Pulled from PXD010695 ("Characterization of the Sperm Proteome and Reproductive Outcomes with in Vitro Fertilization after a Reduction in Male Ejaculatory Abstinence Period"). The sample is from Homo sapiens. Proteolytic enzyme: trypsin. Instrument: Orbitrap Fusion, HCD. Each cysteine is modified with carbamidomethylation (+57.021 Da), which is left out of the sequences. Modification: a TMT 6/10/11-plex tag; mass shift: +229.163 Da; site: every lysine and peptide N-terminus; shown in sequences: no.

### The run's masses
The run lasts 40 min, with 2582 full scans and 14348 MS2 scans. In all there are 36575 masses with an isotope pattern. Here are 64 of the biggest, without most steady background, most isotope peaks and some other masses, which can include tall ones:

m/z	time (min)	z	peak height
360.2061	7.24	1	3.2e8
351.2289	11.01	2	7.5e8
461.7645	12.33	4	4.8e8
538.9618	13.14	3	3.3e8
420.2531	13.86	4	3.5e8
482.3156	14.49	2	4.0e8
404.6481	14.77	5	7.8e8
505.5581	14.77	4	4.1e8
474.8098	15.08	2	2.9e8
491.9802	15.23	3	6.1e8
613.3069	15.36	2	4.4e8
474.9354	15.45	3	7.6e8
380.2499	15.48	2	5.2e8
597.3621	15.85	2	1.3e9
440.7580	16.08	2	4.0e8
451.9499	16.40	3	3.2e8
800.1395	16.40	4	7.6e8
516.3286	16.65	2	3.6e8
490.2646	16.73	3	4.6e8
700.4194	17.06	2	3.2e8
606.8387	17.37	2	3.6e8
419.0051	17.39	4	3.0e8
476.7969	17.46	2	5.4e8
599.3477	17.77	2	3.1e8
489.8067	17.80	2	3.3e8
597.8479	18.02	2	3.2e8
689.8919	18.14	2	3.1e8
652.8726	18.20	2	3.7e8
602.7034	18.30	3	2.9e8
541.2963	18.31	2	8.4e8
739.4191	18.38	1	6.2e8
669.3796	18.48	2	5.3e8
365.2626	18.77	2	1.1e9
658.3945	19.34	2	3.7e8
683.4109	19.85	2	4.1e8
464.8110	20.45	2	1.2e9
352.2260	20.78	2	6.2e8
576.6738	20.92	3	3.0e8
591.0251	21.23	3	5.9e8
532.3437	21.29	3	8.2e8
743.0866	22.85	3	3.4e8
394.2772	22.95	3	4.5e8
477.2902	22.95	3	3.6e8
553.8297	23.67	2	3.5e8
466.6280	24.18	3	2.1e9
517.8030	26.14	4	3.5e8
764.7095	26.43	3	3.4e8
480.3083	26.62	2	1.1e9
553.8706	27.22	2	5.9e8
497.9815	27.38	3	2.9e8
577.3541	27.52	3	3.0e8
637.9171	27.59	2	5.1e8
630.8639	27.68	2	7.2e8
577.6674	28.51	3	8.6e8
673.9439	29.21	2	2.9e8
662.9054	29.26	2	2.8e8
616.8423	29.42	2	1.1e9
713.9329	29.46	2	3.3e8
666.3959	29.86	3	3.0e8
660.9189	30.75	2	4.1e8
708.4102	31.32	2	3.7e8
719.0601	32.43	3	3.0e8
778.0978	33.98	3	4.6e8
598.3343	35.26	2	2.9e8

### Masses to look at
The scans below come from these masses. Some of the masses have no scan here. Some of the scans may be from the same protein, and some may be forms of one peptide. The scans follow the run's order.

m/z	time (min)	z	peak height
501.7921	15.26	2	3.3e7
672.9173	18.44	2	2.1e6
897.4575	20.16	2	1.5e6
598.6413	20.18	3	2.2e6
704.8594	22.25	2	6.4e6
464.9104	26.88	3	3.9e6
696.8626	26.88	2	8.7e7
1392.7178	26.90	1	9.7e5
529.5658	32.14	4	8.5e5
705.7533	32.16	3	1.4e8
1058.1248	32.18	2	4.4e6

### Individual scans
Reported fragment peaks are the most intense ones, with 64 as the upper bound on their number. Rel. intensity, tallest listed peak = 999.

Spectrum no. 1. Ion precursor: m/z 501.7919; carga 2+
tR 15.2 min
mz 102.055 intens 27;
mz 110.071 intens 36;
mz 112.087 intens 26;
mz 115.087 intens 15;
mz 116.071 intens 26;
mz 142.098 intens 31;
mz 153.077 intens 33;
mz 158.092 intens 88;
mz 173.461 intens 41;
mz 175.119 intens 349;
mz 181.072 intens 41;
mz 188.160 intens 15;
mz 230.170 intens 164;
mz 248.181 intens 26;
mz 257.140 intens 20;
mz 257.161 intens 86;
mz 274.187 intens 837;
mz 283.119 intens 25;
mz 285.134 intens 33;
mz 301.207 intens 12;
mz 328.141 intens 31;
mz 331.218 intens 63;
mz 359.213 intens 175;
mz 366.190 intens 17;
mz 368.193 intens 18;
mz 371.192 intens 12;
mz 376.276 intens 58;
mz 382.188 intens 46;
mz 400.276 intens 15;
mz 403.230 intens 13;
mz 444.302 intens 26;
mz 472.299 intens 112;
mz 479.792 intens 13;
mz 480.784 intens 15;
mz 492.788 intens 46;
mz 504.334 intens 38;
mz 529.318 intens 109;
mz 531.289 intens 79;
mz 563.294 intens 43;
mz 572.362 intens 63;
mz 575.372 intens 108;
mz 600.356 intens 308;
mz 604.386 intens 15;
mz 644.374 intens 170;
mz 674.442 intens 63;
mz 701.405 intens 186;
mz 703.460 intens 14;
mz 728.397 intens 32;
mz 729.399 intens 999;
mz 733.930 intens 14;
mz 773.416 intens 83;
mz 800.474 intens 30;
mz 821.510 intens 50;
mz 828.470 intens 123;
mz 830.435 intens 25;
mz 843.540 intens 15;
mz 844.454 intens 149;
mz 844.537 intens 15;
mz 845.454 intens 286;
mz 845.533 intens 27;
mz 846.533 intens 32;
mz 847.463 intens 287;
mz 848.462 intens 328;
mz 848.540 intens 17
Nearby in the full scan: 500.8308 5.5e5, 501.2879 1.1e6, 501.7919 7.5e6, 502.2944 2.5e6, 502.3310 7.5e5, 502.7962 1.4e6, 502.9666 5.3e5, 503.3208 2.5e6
Top hit: EIGAEVR - 99%
Protein: Pyruvate dehydrogenase E1 component subunit alpha, testis-specific form, mitochondrial (PDHA2, P29803)
Peak assignments:
m/z 175.119: y1 +R
m/z 274.187: y2 +V
m/z 403.230: y3 +E
m/z 531.289: y5 +GA
m/z 644.374: y6 +I
m/z 359.213: b1 +E
m/z 472.299: b2 +I
m/z 529.318: b3 +G
m/z 600.356: b4 +A
m/z 729.399: b5 +E
m/z 828.470: b6 +V
m/z 158.092: y1-NH3
m/z 257.161: y2-NH3
m/z 257.140: y5-H2O²⁺
m/z 331.218: a1
m/z 444.302: a2
m/z 572.362: a4
m/z 701.405: a5
m/z 800.474: a6
m/z 492.788: prec-H2O²⁺
m/z 371.192: IGAE internal
m/z 102.055: E immonium
m/z 112.087: R-NH3 immonium
m/z 230.170: tag ion

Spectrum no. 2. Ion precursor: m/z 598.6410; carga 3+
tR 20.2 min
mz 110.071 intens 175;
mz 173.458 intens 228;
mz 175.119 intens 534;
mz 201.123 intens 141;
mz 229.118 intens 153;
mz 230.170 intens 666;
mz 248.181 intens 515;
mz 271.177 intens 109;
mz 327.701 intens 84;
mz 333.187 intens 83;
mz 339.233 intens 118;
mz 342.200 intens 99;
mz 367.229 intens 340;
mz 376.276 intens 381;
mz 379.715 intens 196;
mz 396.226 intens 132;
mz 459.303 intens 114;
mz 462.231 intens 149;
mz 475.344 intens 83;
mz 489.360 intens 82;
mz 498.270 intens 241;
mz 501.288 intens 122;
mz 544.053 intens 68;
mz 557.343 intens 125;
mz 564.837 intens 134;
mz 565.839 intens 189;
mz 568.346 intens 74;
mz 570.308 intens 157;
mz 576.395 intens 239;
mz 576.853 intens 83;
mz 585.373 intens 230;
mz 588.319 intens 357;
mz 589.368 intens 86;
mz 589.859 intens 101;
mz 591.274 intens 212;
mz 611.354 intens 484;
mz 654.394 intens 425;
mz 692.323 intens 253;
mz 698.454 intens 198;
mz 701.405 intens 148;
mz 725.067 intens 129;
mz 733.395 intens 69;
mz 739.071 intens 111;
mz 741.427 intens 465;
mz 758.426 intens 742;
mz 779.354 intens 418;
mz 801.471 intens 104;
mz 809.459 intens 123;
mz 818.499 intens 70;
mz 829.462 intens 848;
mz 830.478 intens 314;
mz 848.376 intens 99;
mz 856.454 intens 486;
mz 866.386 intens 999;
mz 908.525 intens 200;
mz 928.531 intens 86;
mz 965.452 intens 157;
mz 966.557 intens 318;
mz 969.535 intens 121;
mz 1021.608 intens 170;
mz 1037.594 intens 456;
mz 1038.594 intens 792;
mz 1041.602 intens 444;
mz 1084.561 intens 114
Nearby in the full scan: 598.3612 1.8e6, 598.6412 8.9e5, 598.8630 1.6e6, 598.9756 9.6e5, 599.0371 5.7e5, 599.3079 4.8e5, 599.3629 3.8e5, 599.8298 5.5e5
Top hit: DGVSLGAVSSTEEASR - 99%
Protein: Small integral membrane protein 1 (SMIM1, B2RUZ4)
Peak assignments:
m/z 175.119: y1 +R
m/z 333.187: y3 +AS
m/z 462.231: y4 +E
m/z 591.274: y5 +E
m/z 692.323: y6 +T
m/z 779.354: y7 +S
m/z 866.386: y8 +S
m/z 965.452: y9 +V
m/z 501.288: b3 +DGV
m/z 588.319: b4 +S
m/z 701.405: b5 +L
m/z 758.426: b6 +G
m/z 829.462: b7 +A
m/z 928.531: b8 +V
m/z 848.376: y8-H2O
m/z 570.308: b4-H2O
m/z 801.471: a7
m/z 230.170: tag ion
Looks chimeric with: HMLPTVLR, 2+, precursor 598.36. Ions: b2 498.270, y5 585.373, b3 611.354, y6 698.454, b5 809.459, b6 908.525, b7 1021.608

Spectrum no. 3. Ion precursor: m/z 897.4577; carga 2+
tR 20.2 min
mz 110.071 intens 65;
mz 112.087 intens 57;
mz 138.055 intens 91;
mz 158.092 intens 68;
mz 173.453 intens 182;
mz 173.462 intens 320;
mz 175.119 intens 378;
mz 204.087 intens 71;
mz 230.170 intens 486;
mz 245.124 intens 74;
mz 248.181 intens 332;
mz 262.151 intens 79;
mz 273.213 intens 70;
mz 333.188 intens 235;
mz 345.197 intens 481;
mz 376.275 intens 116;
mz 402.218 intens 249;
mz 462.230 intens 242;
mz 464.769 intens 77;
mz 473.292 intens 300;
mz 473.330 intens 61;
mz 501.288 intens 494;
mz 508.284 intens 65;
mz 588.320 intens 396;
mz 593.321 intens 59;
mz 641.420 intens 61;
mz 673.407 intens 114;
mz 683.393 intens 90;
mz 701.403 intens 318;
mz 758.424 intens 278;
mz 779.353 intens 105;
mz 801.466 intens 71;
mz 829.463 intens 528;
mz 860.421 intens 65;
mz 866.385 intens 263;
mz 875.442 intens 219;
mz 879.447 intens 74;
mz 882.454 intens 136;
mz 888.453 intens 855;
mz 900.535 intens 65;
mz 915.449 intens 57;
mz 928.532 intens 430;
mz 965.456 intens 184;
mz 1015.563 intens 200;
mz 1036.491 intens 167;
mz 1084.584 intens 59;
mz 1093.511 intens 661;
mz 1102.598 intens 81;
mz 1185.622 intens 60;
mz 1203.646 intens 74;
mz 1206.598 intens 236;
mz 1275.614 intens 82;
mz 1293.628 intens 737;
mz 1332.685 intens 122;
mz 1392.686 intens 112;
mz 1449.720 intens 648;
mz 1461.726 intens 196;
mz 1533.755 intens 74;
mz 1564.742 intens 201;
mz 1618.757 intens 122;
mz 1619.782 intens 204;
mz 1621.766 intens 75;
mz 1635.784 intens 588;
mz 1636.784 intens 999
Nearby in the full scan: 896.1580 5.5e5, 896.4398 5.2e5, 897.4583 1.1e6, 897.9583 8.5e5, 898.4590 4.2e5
The same neutral mass as scan 2, in a different charge state and at about the same time. Recurring here: scan 2's b7, b8, y1, y3, y4, y7, y8 and y9.
Top hit: DGVSLGAVSSTEEASR - 99%
Protein: Small integral membrane protein 1 (SMIM1, B2RUZ4)
Peak assignments:
m/z 175.119: y1 +R
m/z 262.151: y2 +S
m/z 333.188: y3 +A
m/z 462.230: y4 +E
m/z 779.353: y7 +STE
m/z 866.385: y8 +S
m/z 965.456: y9 +V
m/z 1036.491: y10 +A
m/z 1093.511: y11 +G
m/z 1206.598: y12 +L
m/z 1293.628: y13 +S
m/z 1392.686: y14 +V
m/z 1449.720: y15 +G
m/z 345.197: b1 +D
m/z 402.218: b2 +G
m/z 501.288: b3 +V
m/z 588.320: b4 +S
m/z 701.403: b5 +L
m/z 758.424: b6 +G
m/z 829.463: b7 +A
m/z 928.532: b8 +V
m/z 1015.563: b9 +S
m/z 1102.598: b10 +S
m/z 1203.646: b11 +T
m/z 1332.685: b12 +E
m/z 1461.726: b13 +E
m/z 1619.782: b15 +AS
m/z 158.092: y1-NH3
m/z 245.124: y2-NH3
m/z 1275.614: y13-H2O
m/z 683.393: b5-H2O
m/z 1084.584: b10-H2O
m/z 1185.622: b11-H2O
m/z 473.292: a3
m/z 673.407: a5
m/z 801.466: a7
m/z 900.535: a8
m/z 888.453: prec-H2O²⁺
m/z 112.087: R-NH3 immonium
m/z 230.170: tag ion

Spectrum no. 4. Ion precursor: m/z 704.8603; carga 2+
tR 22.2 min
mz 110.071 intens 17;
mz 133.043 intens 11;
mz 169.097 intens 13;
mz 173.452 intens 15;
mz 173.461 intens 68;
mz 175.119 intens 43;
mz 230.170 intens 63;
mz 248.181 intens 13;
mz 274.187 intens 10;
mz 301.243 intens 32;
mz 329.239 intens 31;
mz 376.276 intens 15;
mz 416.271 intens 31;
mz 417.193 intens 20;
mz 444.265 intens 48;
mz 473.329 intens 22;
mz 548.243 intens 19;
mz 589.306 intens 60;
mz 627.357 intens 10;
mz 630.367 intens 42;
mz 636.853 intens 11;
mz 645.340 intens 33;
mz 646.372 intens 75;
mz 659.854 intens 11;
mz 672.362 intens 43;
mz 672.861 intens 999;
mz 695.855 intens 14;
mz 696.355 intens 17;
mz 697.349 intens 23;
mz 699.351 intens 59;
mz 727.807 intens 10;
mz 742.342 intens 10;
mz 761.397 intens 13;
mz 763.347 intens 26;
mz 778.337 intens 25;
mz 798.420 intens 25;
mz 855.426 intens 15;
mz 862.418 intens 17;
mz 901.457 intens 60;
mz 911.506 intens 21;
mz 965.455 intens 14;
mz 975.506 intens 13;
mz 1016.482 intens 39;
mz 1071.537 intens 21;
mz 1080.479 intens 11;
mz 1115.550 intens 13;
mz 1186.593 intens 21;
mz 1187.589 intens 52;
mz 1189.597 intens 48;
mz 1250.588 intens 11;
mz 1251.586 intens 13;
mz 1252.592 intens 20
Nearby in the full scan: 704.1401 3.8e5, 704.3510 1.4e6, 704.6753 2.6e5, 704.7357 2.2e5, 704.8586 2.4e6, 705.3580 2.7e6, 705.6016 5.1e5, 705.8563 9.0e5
Top hit: VDGM[Oxidation]DVLCVR - 99%
Protein: Pyruvate dehydrogenase E1 component subunit alpha, testis-specific form, mitochondrial (PDHA2, P29803)
Peak assignments:
m/z 175.119: y1 +R
m/z 274.187: y2 +V
m/z 646.372: y5 +VLC
m/z 761.397: y6 +D
m/z 965.455: y8 +GM[Oxidation]
m/z 1080.479: y9 +D
m/z 329.239: b1 +V
m/z 444.265: b2 +D
m/z 763.347: b5 +GM[Oxidation]D
m/z 862.418: b6 +V
m/z 975.506: b7 +L
m/z 417.193: y3-NH3
m/z 901.457: y8-CH4SO
m/z 1016.482: y9-CH4SO
m/z 699.351: b5-CH4SO
m/z 798.420: b6-CH4SO
m/z 911.506: b7-CH4SO
m/z 1071.537: b8-CH4SO
m/z 301.243: a1
m/z 416.271: a2
m/z 672.861: prec-CH4SO²⁺
m/z 695.855: prec-H2O²⁺
m/z 133.043: C(cam) immonium
m/z 230.170: tag ion
m/z 696.355: prec-H2O²⁺ isotope

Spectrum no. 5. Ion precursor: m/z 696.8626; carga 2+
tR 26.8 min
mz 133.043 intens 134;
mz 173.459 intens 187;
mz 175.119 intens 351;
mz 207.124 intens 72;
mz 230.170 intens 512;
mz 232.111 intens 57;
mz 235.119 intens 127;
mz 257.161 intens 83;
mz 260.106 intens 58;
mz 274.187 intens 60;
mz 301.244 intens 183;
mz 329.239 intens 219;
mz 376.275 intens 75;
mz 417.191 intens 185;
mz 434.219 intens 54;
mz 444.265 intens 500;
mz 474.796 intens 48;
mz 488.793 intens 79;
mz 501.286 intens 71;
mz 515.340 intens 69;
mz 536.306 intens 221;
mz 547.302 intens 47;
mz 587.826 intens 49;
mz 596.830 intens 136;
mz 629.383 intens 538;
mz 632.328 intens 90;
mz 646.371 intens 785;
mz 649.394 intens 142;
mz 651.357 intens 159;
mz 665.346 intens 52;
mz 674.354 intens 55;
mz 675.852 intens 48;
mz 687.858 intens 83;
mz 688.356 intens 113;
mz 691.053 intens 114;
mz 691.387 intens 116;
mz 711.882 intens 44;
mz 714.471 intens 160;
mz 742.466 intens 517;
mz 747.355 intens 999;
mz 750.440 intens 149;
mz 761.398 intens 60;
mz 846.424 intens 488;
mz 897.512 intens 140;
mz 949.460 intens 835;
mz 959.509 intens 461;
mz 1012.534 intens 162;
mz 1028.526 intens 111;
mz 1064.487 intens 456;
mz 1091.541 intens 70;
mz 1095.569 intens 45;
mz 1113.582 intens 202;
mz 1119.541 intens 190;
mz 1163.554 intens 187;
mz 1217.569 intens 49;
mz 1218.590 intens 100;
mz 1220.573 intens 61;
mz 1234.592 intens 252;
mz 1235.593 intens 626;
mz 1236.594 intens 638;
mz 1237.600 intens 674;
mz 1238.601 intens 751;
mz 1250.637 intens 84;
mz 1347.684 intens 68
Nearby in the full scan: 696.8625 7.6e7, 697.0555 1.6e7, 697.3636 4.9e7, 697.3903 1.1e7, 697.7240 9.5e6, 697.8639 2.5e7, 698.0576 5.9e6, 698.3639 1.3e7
Relative to scan 4, this peptide measures about 16.00 Da lighter. The peaks in common include scan 4's b1, b2, y1, y2, y5 and y6. Shifted by that mass: scan 4's b5 to 747.355, b6 to 846.424, b7 to 959.509, y8 to 949.460, y9 to 1064.487.
Top hit: VDGMDVLCVR - 99%
Protein: Pyruvate dehydrogenase E1 component subunit alpha, testis-specific form, mitochondrial (PDHA2, P29803)
Peak assignments:
m/z 175.119: y1 +R
m/z 274.187: y2 +V
m/z 434.219: y3 +C
m/z 547.302: y4 +L
m/z 646.371: y5 +V
m/z 761.398: y6 +D
m/z 949.460: y8 +GM
m/z 1064.487: y9 +D
m/z 329.239: b1 +V
m/z 444.265: b2 +D
m/z 501.286: b3 +G
m/z 632.328: b4 +M
m/z 747.355: b5 +D
m/z 846.424: b6 +V
m/z 959.509: b7 +L
m/z 1119.541: b8 +C
m/z 257.161: y2-NH3
m/z 417.191: y3-NH3
m/z 301.244: a1
m/z 1091.541: a8
m/z 687.858: prec-H2O²⁺
m/z 688.356: prec-NH3²⁺
m/z 232.111: CV-CO internal
m/z 260.106: CV internal
m/z 133.043: C(cam) immonium
m/z 230.170: tag ion

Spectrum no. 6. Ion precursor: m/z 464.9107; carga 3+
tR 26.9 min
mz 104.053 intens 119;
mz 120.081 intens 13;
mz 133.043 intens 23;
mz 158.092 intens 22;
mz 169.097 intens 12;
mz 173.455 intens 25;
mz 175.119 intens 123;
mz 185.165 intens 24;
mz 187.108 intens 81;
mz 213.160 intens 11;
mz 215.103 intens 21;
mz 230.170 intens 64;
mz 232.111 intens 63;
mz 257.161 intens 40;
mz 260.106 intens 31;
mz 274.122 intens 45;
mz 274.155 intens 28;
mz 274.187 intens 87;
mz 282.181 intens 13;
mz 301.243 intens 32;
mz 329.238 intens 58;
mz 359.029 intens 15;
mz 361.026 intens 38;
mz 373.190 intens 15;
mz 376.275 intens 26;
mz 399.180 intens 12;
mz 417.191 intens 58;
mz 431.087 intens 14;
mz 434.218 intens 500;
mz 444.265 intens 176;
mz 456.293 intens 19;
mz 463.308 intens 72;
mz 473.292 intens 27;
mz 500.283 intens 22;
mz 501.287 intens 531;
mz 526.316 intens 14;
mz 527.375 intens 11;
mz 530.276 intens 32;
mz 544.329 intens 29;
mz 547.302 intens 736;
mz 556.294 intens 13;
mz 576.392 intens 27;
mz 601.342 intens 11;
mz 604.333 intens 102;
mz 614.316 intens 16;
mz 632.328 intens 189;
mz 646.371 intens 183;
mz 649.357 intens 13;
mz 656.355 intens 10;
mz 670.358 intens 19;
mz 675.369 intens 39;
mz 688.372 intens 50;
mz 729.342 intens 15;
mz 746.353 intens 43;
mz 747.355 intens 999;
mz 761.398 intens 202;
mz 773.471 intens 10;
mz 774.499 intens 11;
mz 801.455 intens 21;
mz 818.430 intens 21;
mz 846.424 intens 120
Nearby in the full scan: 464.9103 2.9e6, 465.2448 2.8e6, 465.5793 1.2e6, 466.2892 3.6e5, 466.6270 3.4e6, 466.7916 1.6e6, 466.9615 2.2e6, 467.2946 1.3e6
Same neutral mass as scan 5, in a different charge state and at about the same time. Recurring here: that scan's b5, b6, y1, y2, y3, y4, y5 and y6.
Top hit: VDGMDVLCVR - 99%
Protein: Pyruvate dehydrogenase E1 component subunit alpha, testis-specific form, mitochondrial (PDHA2, P29803)
Peak assignments:
m/z 175.119: y1 +R
m/z 274.187: y2 +V
m/z 434.218: y3 +C
m/z 547.302: y4 +L
m/z 274.155: y4²⁺
m/z 646.371: y5 +V
m/z 761.398: y6 +D
m/z 329.238: b1 +V
m/z 444.265: b2 +D
m/z 501.287: b3 +G
m/z 632.328: b4 +M
m/z 747.355: b5 +D
m/z 846.424: b6 +V
m/z 158.092: y1-NH3
m/z 257.161: y2-NH3
m/z 417.191: y3-NH3
m/z 530.276: y4-NH3
m/z 614.316: b4-H2O
m/z 729.342: b5-H2O
m/z 301.243: a1
m/z 473.292: a3
m/z 604.333: a4
m/z 818.430: a6
m/z 185.165: VL-CO internal
m/z 187.108: DV-CO internal
m/z 213.160: VL internal
m/z 215.103: DV internal
m/z 232.111: CV-CO internal
m/z 260.106: CV internal
m/z 274.122: LC internal
m/z 373.190: VLC internal
m/z 104.053: M immonium
m/z 133.043: C(cam) immonium
m/z 230.170: tag ion

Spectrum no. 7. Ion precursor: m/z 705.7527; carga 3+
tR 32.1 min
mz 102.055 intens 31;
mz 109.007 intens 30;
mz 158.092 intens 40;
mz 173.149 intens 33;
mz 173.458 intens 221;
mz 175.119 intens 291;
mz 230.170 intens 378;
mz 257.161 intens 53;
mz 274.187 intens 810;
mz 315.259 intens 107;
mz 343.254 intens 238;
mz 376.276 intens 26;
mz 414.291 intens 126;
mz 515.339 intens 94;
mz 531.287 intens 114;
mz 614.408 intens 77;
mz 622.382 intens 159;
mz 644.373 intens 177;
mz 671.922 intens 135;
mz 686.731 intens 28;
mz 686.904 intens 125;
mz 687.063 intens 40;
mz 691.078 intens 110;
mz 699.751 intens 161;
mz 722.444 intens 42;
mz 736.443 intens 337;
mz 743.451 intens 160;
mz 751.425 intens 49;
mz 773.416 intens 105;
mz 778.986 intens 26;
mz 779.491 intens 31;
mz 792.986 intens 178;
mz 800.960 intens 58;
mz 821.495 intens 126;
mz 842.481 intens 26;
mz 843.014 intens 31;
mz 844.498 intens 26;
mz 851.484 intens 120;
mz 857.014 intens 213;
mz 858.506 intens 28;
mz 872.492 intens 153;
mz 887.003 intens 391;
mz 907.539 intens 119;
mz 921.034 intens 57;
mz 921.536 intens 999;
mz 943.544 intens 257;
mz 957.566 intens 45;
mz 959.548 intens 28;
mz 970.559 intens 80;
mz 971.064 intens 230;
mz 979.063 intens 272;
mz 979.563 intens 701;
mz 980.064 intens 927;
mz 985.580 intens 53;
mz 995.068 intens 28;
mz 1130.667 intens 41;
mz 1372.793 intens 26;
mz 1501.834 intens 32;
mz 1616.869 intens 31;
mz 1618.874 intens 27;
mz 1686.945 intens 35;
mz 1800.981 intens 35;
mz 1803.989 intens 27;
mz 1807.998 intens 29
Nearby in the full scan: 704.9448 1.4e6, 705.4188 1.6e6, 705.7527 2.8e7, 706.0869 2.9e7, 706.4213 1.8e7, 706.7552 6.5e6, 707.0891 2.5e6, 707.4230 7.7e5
Relative to scan 1, this peptide measures about 1112.67 Da heavier. Shared peaks include scan 1's y1, y2, y5 and y6.
Top hit: LATVEELKEIGAEVR - 99%
Protein: Pyruvate dehydrogenase E1 component subunit alpha, testis-specific form, mitochondrial (PDHA2, P29803)
Peak assignments:
m/z 175.119: y1 +R
m/z 274.187: y2 +V
m/z 531.287: y5 +GAE
m/z 644.373: y6 +I
m/z 773.416: y7 +E
m/z 1130.667: y8 +K
m/z 622.382: y9²⁺ +L
m/z 1372.793: y10 +E
m/z 686.904: y10²⁺
m/z 1501.834: y11 +E
m/z 751.425: y11²⁺
m/z 800.960: y12²⁺ +V
m/z 851.484: y13²⁺ +T
m/z 887.003: y14²⁺ +A
m/z 343.254: b1 +L
m/z 414.291: b2 +A
m/z 515.339: b3 +T
m/z 614.408: b4 +V
m/z 743.451: b5 +E
m/z 872.492: b6 +E
m/z 985.580: b7 +L
m/z 671.922: b8²⁺ +K
m/z 736.443: b9²⁺ +E
m/z 792.986: b10²⁺ +I
m/z 821.495: b11²⁺ +G
m/z 857.014: b12²⁺ +A
m/z 921.536: b13²⁺ +E
m/z 971.064: b14²⁺ +V
m/z 158.092: y1-NH3
m/z 257.161: y2-NH3
m/z 842.481: y13-H2O²⁺
m/z 315.259: a1
m/z 844.498: a6
m/z 699.751: prec-H2O³⁺
m/z 102.055: E immonium
m/z 230.170: tag ion

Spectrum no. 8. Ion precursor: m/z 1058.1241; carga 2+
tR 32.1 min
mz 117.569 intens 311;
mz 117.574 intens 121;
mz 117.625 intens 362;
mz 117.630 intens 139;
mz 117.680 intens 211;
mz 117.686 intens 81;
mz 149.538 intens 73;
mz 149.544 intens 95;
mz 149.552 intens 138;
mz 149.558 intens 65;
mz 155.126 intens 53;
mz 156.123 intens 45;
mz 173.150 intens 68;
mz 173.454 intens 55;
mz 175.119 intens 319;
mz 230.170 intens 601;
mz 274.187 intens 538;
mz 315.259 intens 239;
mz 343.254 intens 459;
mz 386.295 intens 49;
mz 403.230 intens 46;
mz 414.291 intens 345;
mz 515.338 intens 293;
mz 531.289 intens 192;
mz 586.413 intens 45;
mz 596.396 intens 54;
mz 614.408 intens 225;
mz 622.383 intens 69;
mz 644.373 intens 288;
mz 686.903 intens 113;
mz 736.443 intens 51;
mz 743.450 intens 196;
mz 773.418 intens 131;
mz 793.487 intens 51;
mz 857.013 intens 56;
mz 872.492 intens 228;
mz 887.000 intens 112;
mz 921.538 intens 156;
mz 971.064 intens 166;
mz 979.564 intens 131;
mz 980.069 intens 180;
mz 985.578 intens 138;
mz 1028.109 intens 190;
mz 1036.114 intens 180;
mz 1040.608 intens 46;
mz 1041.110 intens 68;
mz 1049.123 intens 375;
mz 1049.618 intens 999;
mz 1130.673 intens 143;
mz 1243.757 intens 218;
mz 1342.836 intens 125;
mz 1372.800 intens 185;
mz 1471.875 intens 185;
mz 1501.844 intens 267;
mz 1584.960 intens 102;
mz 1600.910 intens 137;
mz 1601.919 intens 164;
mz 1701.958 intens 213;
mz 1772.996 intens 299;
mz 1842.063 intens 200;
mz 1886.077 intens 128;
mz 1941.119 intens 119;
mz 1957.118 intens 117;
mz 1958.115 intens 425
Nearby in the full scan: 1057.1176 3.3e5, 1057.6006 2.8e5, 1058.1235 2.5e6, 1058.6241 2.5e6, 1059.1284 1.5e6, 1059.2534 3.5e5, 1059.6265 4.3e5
Same neutral mass as scan 7, in a different charge state and at about the same time. Shared peaks include that scan's y6, y7, y8, y9²⁺, y10, y10²⁺, y11 and y14²⁺.
Top hit: LATVEELKEIGAEVR - 99%
Protein: Pyruvate dehydrogenase E1 component subunit alpha, testis-specific form, mitochondrial (PDHA2, P29803)
Peak assignments:
m/z 175.119: y1 +R
m/z 274.187: y2 +V
m/z 403.230: y3 +E
m/z 531.289: y5 +GA
m/z 644.373: y6 +I
m/z 773.418: y7 +E
m/z 1130.673: y8 +K
m/z 1243.757: y9 +L
m/z 622.383: y9²⁺
m/z 1372.800: y10 +E
m/z 686.903: y10²⁺
m/z 1501.844: y11 +E
m/z 1600.910: y12 +V
m/z 1701.958: y13 +T
m/z 1772.996: y14 +A
m/z 887.000: y14²⁺
m/z 343.254: b1 +L
m/z 414.291: b2 +A
m/z 515.338: b3 +T
m/z 614.408: b4 +V
m/z 743.450: b5 +E
m/z 872.492: b6 +E
m/z 985.578: b7 +L
m/z 1342.836: b8 +K
m/z 1471.875: b9 +E
m/z 736.443: b9²⁺
m/z 1584.960: b10 +I
m/z 857.013: b12²⁺ +GA
m/z 1842.063: b13 +E
m/z 921.538: b13²⁺
m/z 1941.119: b14 +V
m/z 971.064: b14²⁺
m/z 596.396: b4-H2O
m/z 315.259: a1
m/z 386.295: a2
m/z 586.413: a4
m/z 1049.123: prec-H2O²⁺
m/z 1049.618: prec-NH3²⁺
m/z 230.170: tag ion
m/z 1601.919: y12 isotope

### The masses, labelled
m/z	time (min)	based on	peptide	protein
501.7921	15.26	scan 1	EIGAEVR	PDHA2
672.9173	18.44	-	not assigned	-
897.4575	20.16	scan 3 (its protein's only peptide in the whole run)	DGVSLGAVSSTEEASR	SMIM1 (rests on one peptide)
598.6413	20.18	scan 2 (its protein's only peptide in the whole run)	DGVSLGAVSSTEEASR	SMIM1 (rests on one peptide)
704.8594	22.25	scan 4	VDGM[Oxidation]DVLCVR	PDHA2
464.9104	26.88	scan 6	VDGMDVLCVR	PDHA2
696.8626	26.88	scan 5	VDGMDVLCVR	PDHA2
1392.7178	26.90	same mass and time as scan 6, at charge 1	VDGMDVLCVR	PDHA2
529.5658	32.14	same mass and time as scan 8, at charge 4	LATVEELKEIGAEVR	PDHA2
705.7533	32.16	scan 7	LATVEELKEIGAEVR	PDHA2
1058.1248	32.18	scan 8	LATVEELKEIGAEVR	PDHA2

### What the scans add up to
- Scans 1, 4, 5, 6, 7 and 8: 3 peptides of Pyruvate dehydrogenase E1 component subunit alpha, testis-specific form, mitochondrial (PDHA2, P29803). These scans cover residues 252-261 and 327-341 of its 388 residues.